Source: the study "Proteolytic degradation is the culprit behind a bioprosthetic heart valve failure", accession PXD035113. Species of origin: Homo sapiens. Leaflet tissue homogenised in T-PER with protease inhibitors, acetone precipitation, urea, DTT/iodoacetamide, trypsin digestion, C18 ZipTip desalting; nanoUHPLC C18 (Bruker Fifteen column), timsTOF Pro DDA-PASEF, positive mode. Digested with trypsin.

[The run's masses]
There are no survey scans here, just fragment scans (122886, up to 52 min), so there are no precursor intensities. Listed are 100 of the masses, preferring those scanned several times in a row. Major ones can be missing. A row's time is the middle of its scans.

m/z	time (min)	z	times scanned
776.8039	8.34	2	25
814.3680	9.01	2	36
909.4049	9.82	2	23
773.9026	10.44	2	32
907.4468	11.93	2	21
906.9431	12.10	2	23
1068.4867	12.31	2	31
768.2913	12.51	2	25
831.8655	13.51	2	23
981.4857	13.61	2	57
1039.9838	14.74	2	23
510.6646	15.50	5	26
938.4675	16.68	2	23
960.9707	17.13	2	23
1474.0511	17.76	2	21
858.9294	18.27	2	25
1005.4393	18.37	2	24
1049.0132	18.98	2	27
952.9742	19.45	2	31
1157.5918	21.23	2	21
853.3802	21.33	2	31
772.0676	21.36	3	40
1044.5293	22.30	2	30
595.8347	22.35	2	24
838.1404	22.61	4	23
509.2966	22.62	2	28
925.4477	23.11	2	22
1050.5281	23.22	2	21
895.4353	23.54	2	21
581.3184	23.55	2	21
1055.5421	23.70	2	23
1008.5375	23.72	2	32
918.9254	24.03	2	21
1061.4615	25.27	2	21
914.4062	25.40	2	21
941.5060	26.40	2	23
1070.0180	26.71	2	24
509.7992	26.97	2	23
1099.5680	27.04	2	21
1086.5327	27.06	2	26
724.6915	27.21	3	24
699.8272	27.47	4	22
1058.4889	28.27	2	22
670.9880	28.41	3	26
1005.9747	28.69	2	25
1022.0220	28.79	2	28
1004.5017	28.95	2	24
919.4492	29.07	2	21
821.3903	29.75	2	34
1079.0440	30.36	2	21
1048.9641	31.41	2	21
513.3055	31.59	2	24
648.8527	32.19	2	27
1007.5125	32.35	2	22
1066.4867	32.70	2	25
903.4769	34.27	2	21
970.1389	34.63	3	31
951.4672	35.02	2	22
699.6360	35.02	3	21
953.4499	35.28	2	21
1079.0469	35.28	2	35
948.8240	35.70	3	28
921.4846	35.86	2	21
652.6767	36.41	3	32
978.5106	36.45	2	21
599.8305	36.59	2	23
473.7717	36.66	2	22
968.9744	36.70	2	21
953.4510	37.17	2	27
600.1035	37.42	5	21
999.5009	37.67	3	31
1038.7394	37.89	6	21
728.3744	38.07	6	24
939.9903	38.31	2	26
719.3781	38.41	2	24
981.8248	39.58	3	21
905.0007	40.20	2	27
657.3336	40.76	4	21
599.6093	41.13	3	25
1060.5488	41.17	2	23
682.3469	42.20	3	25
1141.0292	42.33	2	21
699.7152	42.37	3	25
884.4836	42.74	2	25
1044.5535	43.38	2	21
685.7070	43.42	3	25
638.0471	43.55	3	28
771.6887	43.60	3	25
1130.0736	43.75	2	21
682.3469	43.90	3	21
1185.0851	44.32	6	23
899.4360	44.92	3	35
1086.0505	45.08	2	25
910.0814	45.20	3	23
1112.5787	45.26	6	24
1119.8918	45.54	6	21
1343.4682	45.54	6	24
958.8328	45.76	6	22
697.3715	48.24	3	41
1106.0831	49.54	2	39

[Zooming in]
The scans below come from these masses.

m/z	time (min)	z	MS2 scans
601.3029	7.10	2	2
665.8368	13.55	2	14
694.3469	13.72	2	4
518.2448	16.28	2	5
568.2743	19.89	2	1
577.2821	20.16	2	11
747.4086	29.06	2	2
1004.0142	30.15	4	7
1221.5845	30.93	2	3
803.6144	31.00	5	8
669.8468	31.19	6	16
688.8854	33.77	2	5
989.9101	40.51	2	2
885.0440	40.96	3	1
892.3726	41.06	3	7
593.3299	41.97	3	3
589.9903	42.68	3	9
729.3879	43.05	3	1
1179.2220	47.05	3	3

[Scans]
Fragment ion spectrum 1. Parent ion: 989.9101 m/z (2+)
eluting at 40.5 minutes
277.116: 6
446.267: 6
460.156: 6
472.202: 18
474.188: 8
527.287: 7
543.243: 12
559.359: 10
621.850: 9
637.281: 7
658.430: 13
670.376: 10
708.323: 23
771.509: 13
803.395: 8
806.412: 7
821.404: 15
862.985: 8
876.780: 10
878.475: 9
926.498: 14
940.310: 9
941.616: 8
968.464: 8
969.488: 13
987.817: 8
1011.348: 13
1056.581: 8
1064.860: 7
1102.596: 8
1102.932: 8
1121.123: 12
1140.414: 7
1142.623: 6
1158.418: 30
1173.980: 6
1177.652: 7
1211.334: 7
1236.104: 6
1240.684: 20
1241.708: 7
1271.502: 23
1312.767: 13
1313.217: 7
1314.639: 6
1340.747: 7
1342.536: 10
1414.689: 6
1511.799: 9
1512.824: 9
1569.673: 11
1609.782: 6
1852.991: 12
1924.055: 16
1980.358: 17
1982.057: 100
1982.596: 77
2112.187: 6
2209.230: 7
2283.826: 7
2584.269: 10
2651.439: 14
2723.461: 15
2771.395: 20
Best match: DTTC(cam)SSC(cam)QAFLANLDEF
Reliability: 0.90
Matched peaks: 1158.418: b10 | 708.323: y6 | 1271.502: b11 | 472.202: int NLDE | 821.404: y7 | 1011.348: b9 | 1569.673: b14 | 1342.536: b12 | 940.310: b8 | 803.395: y7-H2O | 968.464: y8 | 637.281: y5 | 1140.414: b10-H2O | 277.116: y2-H2O

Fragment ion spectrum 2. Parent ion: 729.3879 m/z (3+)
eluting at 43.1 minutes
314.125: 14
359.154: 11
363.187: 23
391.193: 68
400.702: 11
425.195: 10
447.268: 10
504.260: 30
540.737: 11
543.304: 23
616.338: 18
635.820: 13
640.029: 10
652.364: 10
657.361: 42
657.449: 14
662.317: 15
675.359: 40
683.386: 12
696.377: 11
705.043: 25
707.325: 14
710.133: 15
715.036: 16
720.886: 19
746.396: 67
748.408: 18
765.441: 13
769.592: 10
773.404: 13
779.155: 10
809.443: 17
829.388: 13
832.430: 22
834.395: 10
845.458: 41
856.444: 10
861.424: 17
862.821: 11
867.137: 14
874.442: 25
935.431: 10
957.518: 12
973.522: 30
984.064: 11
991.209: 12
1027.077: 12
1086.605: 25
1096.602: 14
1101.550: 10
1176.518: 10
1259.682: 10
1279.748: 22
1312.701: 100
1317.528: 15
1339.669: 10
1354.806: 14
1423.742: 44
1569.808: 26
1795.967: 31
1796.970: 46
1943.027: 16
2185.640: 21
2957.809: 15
Best match: (cam)-WFLLEQPEIQVAHFPFK
Reliability: 0.85
Matched peaks: 1312.701: y11 | 1796.970: y15 iso1 | 845.458: y7 | 675.359: y5 | 1795.967: y15 | 973.522: y8 | 504.260: b3 | 1569.808: y13 | 1086.605: y9 | 874.442: b6 | 720.886: y12 2+ | 1943.027: y16

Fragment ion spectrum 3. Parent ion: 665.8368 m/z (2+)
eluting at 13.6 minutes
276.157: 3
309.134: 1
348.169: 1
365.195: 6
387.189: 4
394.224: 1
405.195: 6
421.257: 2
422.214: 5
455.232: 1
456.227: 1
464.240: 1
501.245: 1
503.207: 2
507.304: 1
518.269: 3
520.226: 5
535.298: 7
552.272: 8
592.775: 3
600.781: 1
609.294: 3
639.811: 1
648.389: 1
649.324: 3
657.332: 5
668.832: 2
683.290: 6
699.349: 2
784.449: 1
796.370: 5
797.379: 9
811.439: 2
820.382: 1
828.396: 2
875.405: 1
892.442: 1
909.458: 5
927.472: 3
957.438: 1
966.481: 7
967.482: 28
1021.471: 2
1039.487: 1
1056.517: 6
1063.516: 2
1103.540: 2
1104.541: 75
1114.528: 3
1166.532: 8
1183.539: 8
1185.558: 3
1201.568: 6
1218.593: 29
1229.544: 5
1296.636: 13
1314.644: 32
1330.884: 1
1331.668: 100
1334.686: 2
Best match: INHGILYDEEK
Reliability: 0.99
Matched peaks: 1166.532: b10-H2O | 552.272: y9 2+ | 966.481: y8 | 535.298: b5 | 683.290: y5 | 405.195: y3 | 365.195: b3 | 657.332: prec-NH3 2+ | 422.214: b4 | 796.370: y6 | 909.458: y7 | 520.226: y4 | 387.189: y3-H2O | 609.294: y10 2+ | 592.775: b10 2+ | 518.269: b5-NH3 | 276.157: y2 | 503.207: y4-NH3 | 811.439: b7 | 421.257: int HGIL | 1103.540: y9 | 892.442: y7-NH3 | 455.232: y7 2+ | 648.389: b6 | 507.304: a5 | 600.781: y10-NH3 2+ | 348.169: b3-NH3

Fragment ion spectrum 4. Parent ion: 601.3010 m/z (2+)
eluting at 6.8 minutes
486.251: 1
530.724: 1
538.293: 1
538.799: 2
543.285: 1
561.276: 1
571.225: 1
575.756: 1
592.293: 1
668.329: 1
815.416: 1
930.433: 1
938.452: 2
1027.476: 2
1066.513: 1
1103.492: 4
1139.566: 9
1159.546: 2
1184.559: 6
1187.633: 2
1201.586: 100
Best match: VSNRDSGVPDR
Reliability: 0.90
Matched peaks: 1201.586: prec | 1027.476: b10 | 815.416: b8 | 592.293: prec-H2O 2+ | 543.285: y5

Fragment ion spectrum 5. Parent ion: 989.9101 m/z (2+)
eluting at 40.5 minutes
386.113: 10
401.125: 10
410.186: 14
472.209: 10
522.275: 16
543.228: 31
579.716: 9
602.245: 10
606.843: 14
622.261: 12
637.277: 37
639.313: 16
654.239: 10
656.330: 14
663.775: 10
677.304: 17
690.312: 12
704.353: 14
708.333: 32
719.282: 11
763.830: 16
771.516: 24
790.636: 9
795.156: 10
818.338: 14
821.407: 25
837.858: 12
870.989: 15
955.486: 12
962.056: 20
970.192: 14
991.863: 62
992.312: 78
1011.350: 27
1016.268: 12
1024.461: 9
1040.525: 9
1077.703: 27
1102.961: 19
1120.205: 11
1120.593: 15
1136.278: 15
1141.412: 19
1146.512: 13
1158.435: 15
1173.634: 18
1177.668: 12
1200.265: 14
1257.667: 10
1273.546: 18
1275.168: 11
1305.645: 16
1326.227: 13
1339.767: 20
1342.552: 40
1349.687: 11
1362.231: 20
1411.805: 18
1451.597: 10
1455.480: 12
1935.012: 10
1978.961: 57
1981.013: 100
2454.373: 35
The same precursor as scan 1 and at about the same time. Recurring here: that scan's b9, b10, b12, y5, y6 and y7.
Best match: DTTC(cam)SSC(cam)QAFLANLDEF
Reliability: 0.80
Matched peaks: 1342.552: b12 | 637.277: y5 | 708.333: y6 | 1011.350: b9 | 821.407: y7 | 1141.412: b10-NH3 | 1158.435: b10 | 690.312: y6-H2O

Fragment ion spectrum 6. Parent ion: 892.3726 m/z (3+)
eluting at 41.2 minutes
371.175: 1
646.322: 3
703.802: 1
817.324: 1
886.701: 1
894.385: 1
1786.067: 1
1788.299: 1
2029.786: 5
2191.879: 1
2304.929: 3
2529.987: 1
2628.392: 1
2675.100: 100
Best match: C(cam)PINC(cam)LLGDFGPWSDC(cam)DPC(cam)IEK and a sodium ion in place of a proton (+21.982 Da), position not fixed by the fragments
Reliability: 0.40
Matched peaks: 2675.100: prec | 2029.786: b17 | 2304.929: y19 | 646.322: y5 | 371.175: b3 | 886.701: prec-NH3 3+

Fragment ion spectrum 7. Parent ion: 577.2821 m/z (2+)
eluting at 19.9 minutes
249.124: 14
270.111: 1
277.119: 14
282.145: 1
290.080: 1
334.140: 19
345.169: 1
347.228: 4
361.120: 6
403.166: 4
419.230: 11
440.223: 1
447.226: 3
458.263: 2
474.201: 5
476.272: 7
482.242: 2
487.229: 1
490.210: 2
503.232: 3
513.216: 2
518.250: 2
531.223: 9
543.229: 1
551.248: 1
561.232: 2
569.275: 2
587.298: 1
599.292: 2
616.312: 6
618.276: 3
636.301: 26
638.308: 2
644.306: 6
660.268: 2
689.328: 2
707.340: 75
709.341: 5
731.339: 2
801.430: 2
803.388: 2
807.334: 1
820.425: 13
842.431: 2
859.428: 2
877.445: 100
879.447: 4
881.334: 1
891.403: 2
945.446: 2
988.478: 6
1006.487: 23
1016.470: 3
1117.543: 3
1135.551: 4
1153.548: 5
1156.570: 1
Best match: FEGIAC(cam)EISK
Reliability: 0.99
Matched peaks: 877.445: y8 | 707.340: y6 | 636.301: y5 | 1006.487: y9 | 334.140: b3 | 277.119: b2 | 249.124: a2 | 820.425: y7 | 419.230: a4 | 476.272: y4 | 988.478: y9-H2O | 361.120: int AC(cam)E | 474.201: int IAC(cam)E | 347.228: y3 | 403.166: int C(cam)EI | 447.226: b4 | 689.328: y6-H2O | 458.263: y4-H2O | 859.428: y8-H2O | 290.080: int C(cam)E | 345.169: y6-H2O 2+ | 807.334: b7

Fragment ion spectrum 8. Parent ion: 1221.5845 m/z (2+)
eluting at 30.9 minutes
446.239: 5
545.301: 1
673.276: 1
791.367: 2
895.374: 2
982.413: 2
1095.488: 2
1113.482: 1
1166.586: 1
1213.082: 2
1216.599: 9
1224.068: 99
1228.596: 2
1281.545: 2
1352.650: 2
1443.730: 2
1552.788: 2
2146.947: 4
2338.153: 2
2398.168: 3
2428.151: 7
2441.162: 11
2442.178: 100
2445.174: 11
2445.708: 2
Best match: FSDASYQSINIPVTQN(deam)MVPSSR
Reliability: 0.85
Matched peaks: 1216.599: y11 | 446.239: y4 | 1443.730: y13 | 1213.082: prec-NH3 2+ | 791.367: y7 | 1095.488: b10-H2O | 982.413: b9-NH3 | 1113.482: b10 | 545.301: y5

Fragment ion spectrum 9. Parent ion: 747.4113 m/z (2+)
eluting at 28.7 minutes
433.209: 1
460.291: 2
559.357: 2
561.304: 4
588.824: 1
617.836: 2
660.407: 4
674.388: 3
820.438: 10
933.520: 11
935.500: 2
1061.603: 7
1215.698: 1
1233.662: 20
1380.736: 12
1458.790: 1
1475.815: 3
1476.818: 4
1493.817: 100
Best match: LFGDKLC(cam)TVATLR
Reliability: 0.99
Matched peaks: 1493.817: prec | 1233.662: y11 | 1380.736: y12 | 933.520: y8 | 820.438: y7 | 660.407: y6 | 561.304: b5 | 674.388: b6 | 460.291: y4 | 559.357: y5 | 588.824: y10 2+ | 433.209: b4

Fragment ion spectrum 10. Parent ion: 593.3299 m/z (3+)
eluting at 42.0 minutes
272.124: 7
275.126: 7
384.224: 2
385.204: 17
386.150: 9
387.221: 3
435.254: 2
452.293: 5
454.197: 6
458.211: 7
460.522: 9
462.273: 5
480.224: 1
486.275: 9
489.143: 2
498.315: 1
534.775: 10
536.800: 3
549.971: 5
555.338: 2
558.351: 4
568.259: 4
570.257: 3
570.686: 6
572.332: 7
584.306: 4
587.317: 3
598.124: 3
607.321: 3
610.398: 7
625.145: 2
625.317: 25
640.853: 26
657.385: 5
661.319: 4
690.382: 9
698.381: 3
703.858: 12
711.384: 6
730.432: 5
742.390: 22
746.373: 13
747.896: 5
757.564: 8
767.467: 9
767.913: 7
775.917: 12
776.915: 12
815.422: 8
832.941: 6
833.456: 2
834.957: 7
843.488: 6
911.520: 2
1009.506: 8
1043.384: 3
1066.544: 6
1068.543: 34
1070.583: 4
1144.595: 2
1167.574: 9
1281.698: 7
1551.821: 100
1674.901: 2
Best match: LLGN(deam)VLVC(cam)VLAHHFGK
Reliability: 0.95
Matched peaks: 1551.821: y14 | 1068.543: y9 | 640.853: y11 2+ | 625.317: y5 | 385.204: int LGN(deam)V | 534.775: y9 2+ | 690.382: y12 2+ | 272.124: int GN(deam)V | 275.126: int HH | 832.941: y15 2+ | 747.896: y13 2+ | 584.306: y10 2+ | 587.317: prec-H2O 3+

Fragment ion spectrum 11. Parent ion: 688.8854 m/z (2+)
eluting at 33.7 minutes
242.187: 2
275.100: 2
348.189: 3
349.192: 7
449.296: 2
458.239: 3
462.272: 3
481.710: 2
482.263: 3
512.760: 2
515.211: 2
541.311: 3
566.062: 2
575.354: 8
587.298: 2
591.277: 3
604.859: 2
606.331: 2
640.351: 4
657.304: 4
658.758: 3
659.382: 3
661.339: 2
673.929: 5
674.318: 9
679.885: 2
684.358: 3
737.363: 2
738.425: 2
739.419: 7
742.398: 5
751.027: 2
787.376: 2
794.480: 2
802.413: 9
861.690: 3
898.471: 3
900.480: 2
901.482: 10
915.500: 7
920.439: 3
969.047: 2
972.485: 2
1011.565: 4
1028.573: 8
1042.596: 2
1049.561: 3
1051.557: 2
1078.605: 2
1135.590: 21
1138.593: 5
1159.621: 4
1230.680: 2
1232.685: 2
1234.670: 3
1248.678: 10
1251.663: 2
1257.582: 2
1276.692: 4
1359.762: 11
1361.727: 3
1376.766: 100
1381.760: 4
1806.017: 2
Best match: KLSFYYLIMAK
Reliability: 0.99
Matched peaks: 1376.766: prec | 1135.590: y9 | 1248.678: y10 | 901.482: y7 | 802.413: b6 | 1028.573: b8 | 575.354: y5 | 349.192: y3 | 915.500: b7 | 1011.565: b8-NH3 | 1159.621: b9 | 898.471: b7-NH3 | 462.272: y4 | 242.187: b2 | 679.885: prec-H2O 2+ | 738.425: y6 | 1230.680: b10

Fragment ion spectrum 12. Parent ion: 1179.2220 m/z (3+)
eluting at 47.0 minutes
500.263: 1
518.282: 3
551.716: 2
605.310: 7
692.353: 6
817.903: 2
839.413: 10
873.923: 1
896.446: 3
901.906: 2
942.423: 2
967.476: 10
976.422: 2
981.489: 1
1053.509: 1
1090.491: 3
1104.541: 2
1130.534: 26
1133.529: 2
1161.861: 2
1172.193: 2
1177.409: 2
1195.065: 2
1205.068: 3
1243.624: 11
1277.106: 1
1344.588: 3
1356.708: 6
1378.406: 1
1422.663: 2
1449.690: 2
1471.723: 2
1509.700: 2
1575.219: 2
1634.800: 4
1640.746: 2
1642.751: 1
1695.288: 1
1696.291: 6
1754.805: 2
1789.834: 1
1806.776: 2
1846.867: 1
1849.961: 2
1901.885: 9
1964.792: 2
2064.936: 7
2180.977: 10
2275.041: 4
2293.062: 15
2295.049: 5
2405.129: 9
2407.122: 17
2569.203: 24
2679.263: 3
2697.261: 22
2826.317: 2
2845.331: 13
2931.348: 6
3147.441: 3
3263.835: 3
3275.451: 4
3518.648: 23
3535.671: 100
Best match: IFDDFGTHYFTSGSLGGVYDLLYQFSSEELK
Reliability: 0.99
Matched peaks: 3535.671: prec | 1130.534: y9 | 2569.203: b23 | 2697.261: b24 | 2293.062: b21 | 1243.624: y10 | 839.413: y7 | 967.476: y8 | 1901.885: b18 | 605.310: y5 | 2064.936: b19 | 1356.708: y11 | 2931.348: b26 | 692.353: y6 | 2275.041: b21-H2O | 1634.800: y13 | 3147.441: b28 | 1090.491: b20 2+ | 518.282: y4 | 1344.588: b11 | 2679.263: b24-H2O | 942.423: b18-H2O 2+ | 1509.700: b27 2+ | 817.903: y13 2+ | 1471.723: y12 | 901.906: b17 2+ | 1422.663: b25 2+ | 1449.690: y26 2+ | 2826.317: b25-H2O | 1695.288: b30 2+

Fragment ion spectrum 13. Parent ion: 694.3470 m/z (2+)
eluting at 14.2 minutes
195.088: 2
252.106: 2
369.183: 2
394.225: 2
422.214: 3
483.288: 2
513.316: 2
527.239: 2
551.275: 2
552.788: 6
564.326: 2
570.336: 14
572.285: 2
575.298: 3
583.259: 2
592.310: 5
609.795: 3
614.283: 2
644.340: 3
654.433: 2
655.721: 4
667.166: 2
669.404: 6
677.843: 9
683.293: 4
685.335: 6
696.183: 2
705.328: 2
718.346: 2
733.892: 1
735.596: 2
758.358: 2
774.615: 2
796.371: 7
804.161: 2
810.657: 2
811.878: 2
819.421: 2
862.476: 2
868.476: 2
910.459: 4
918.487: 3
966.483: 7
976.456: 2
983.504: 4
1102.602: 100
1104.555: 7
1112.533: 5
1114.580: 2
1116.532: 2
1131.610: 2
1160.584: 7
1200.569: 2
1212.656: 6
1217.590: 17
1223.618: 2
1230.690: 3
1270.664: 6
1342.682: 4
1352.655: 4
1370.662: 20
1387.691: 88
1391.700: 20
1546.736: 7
Best match: (cam)-INHGILYDEEK
Reliability: 0.25
Runners-up: INH(cam)GILYDEEK, probability 0.10
Matched peaks under the best match: 1387.691: prec | 1217.590: y10 | 966.483: y8 | 796.371: y6 | 685.335: prec-H2O 2+ | 1112.533: b9 | 592.310: b5 | 683.293: y5 | 983.504: b8 | 422.214: b3 | 575.298: b5-NH3 | 868.476: b7 | 1200.569: y10-NH3 | 394.225: a3 | 564.326: a5

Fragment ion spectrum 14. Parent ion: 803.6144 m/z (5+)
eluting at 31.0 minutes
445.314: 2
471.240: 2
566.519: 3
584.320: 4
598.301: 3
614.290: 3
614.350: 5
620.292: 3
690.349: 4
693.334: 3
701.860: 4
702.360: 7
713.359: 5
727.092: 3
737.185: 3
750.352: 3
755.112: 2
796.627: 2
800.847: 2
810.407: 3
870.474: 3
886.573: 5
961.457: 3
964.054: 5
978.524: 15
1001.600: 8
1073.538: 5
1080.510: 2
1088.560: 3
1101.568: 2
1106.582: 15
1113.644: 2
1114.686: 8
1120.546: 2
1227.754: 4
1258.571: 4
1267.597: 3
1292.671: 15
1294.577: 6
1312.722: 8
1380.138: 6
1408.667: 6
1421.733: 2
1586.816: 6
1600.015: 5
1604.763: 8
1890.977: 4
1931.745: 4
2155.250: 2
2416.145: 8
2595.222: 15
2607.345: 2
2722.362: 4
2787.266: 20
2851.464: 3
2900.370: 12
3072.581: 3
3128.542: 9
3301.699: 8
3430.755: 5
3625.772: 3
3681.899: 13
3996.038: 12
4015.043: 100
Best match: SFVHLEPMSHELPC(cam)GHTQTVQAHYILN(deam)GGTLLGLKK
Reliability: 0.90
Matched peaks: 2787.266: b24 | 2900.370: b25 | 3301.699: y30 | 1114.686: y11 | 1001.600: y10 | 2416.145: b21 | 1294.577: b11 | 3430.755: y31 | 886.573: y9 | 713.359: b6 | 964.054: y18 2+ | 1227.754: y12 | 584.320: b5 | 810.407: b7 | 620.292: b16 3+ | 445.314: y4 | 471.240: b4 | 2607.345: y24

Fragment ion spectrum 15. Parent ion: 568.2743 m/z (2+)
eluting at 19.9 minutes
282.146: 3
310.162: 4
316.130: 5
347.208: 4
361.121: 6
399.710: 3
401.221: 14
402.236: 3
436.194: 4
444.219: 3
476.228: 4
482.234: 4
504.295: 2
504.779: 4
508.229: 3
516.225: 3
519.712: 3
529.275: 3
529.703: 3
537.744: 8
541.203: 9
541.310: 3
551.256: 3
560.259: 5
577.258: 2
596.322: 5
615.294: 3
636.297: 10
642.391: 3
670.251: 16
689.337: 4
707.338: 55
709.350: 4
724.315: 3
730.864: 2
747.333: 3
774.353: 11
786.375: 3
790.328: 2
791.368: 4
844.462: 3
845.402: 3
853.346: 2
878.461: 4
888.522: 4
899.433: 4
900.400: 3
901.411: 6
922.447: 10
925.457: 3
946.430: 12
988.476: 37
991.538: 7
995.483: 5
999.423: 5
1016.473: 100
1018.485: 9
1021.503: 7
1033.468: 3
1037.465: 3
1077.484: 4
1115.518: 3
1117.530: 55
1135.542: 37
Best match: FE(-h2o)GIAC(cam)EISK
Reliability: 0.30
Matched peaks: 707.338: y6 | 988.476: y9 | 1135.542: prec | 636.297: y5 | 316.130: b3 | 689.337: y6-H2O | 482.234: b5-H2O | 282.146: int E(-h2o)GI

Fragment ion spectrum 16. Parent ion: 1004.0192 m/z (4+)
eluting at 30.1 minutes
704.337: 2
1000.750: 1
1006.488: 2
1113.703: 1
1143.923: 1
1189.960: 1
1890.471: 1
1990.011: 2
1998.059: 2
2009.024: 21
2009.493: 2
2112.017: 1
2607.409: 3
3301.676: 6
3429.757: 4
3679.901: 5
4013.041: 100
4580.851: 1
Best match: SFVHLEPMSHELPC(cam)GHTQTVQAHYILNGGTLLGLKK
Reliability: 0.60
Matched peaks: 3679.901: y33 | 3429.757: y31 | 704.337: b12 2+ | 1143.923: y31 3+ | 1113.703: y11

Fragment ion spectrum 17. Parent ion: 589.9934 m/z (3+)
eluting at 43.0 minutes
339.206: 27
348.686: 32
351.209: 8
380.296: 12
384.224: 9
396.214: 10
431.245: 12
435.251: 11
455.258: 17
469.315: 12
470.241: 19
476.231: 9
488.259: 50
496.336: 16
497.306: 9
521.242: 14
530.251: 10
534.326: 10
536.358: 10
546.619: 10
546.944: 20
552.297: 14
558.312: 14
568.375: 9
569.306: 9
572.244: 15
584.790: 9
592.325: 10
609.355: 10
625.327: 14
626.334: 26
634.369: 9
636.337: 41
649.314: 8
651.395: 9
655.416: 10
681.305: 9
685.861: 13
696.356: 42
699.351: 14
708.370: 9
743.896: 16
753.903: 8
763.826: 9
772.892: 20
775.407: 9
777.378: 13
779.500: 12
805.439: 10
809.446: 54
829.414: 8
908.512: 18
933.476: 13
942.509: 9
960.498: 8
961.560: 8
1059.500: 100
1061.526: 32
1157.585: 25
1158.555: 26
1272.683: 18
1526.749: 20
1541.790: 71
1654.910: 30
Best match: LLGNVLVC(triox)VLAHHFGK
Reliability: 0.90
Matched peaks: 1059.500: y9 | 1541.790: y14 | 809.446: y7 | 488.259: y4 | 696.356: y6 | 636.337: y11 2+ | 348.686: y6 2+ | 1158.555: y10 | 908.512: y8 | 625.327: y5 | 552.297: y15 3+ | 685.861: y12 2+ | 469.315: a5 | 530.251: y9 2+ | 384.224: int LGNV | 942.509: b9-NH3 | 497.306: b5 | 351.209: y3

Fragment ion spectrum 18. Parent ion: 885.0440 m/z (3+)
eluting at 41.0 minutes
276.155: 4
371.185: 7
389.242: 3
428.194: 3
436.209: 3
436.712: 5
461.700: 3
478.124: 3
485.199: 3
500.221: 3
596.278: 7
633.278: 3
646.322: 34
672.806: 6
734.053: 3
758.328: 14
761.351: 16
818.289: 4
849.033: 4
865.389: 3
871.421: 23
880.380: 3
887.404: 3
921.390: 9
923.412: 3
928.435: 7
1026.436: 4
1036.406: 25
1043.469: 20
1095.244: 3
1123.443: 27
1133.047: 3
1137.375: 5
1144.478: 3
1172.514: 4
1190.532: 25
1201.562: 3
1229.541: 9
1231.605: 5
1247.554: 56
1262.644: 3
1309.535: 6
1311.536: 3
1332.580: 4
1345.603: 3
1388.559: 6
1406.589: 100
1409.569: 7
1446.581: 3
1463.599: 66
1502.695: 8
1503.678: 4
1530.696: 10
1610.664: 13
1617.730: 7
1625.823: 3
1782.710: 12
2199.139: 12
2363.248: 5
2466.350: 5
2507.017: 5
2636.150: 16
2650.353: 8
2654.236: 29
Best match: C(cam)PINC(cam)LLGDFGPWSDC(cam)DPC(cam)IEK
Reliability: 0.98
Matched peaks: 1406.589: y11 | 1463.599: y12 | 1247.554: b11 | 646.322: y5 | 1123.443: y9 | 1190.532: b10 | 1036.406: y8 | 871.421: b7 | 1043.469: b9 | 761.351: y6 | 758.328: b6 | 1610.664: y13 | 1782.710: y15 | 1530.696: b13 | 1229.541: b11-H2O | 921.390: y7 | 1502.695: a13 | 1617.730: b14 | 928.435: b8 | 1309.535: y10 | 1388.559: y11-H2O | 2507.017: b21 | 1172.514: b10-H2O | 1026.436: b9-NH3 | 276.155: y2 | 389.242: y3 | 478.124: int SDC(cam)D | 500.221: int PC(cam)IE | 428.194: int GPWS | 1446.581: y12-NH3

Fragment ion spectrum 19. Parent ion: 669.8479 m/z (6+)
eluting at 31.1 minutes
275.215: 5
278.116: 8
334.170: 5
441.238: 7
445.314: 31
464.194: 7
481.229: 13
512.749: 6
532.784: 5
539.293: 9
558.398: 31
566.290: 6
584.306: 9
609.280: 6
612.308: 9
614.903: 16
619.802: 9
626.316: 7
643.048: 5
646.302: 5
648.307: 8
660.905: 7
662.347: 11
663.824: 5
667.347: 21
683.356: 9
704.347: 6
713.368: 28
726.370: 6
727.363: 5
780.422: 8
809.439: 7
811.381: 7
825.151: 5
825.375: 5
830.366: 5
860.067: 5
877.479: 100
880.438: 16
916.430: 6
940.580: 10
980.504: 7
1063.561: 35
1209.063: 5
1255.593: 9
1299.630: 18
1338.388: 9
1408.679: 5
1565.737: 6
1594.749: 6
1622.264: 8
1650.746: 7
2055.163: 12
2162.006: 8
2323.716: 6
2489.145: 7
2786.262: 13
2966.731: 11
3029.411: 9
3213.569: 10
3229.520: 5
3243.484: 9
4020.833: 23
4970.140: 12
Best match: SFVHLEPMSHELPC(cam)GHTQTVQAHYILNGGTLLGLKK at M+1
Reliability: 0.20
Runners-up: SFVHLEPMSHELPC(cam)GHTQTVQAHYILN(deam)GGTLLGLKK, probability 0.20; SFVHLEPMSHELPC(cam)GHTQ(deam)TVQAHYILNGGTLLGLKK, probability 0.10; SFVHLEPMSHELPC(cam)GHTQTVQ(deam)AHYILNGGTLLGLKK, probability 0.10
Matched peaks under the best match: 558.398: y5 | 445.314: y4 | 713.368: b6 | 704.347: b12 2+ | 334.170: b3

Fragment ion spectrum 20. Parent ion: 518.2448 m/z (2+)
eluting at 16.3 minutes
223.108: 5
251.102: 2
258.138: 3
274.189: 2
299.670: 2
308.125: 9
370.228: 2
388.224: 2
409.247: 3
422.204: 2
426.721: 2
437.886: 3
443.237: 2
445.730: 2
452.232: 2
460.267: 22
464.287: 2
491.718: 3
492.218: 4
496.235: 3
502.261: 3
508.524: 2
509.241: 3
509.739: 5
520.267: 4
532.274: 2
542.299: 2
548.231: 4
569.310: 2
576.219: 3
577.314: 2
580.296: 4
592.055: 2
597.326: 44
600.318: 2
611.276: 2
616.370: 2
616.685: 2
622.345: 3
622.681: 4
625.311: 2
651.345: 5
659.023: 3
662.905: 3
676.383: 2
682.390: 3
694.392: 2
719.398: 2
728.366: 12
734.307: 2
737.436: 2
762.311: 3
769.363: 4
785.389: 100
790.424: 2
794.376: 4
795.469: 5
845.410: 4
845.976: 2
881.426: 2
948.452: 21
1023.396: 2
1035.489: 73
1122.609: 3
Best match: SYGMHWVR
Reliability: 0.99
Matched peaks: 785.389: y6 | 1035.489: prec | 597.326: y4 | 460.267: y3 | 948.452: y7 | 728.366: y5 | 308.125: b3 | 223.108: a2 | 580.296: y4-NH3 | 548.231: a5 | 509.241: prec-H2O 2+ | 762.311: b6 | 576.219: b5 | 443.237: y3-NH3 | 251.102: b2 | 274.189: y2 | 734.307: a6

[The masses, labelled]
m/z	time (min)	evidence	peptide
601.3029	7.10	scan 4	VSNRDSGVPDR
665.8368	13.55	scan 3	INHGILYDEEK
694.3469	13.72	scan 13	(cam)-INHGILYDEEK (only a guess)
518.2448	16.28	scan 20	SYGMHWVR
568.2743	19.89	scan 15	FE(-h2o)GIAC(cam)EISK (only a guess)
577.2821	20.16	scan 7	FEGIAC(cam)EISK
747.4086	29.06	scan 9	LFGDKLC(cam)TVATLR
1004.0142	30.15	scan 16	SFVHLEPMSHELPC(cam)GHTQTVQAHYILNGGTLLGLKK (uncertain)
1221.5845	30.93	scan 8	FSDASYQSINIPVTQN(deam)MVPSSR
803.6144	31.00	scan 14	SFVHLEPMSHELPC(cam)GHTQTVQAHYILN(deam)GGTLLGLKK
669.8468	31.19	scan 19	SFVHLEPMSHELPC(cam)GHTQTVQAHYILNGGTLLGLKK at M+1 (only a guess)
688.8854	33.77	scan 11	KLSFYYLIMAK
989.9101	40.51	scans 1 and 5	DTTC(cam)SSC(cam)QAFLANLDEF
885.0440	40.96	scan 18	C(cam)PINC(cam)LLGDFGPWSDC(cam)DPC(cam)IEK
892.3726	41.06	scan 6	C(cam)PINC(cam)LLGDFGPWSDC(cam)DPC(cam)IEK and a sodium ion in place of a proton (+21.982 Da), position not fixed by the fragments (only a guess)
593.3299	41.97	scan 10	LLGN(deam)VLVC(cam)VLAHHFGK
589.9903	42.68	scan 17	LLGNVLVC(triox)VLAHHFGK
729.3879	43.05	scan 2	(cam)-WFLLEQPEIQVAHFPFK
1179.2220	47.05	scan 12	IFDDFGTHYFTSGSLGGVYDLLYQFSSEELK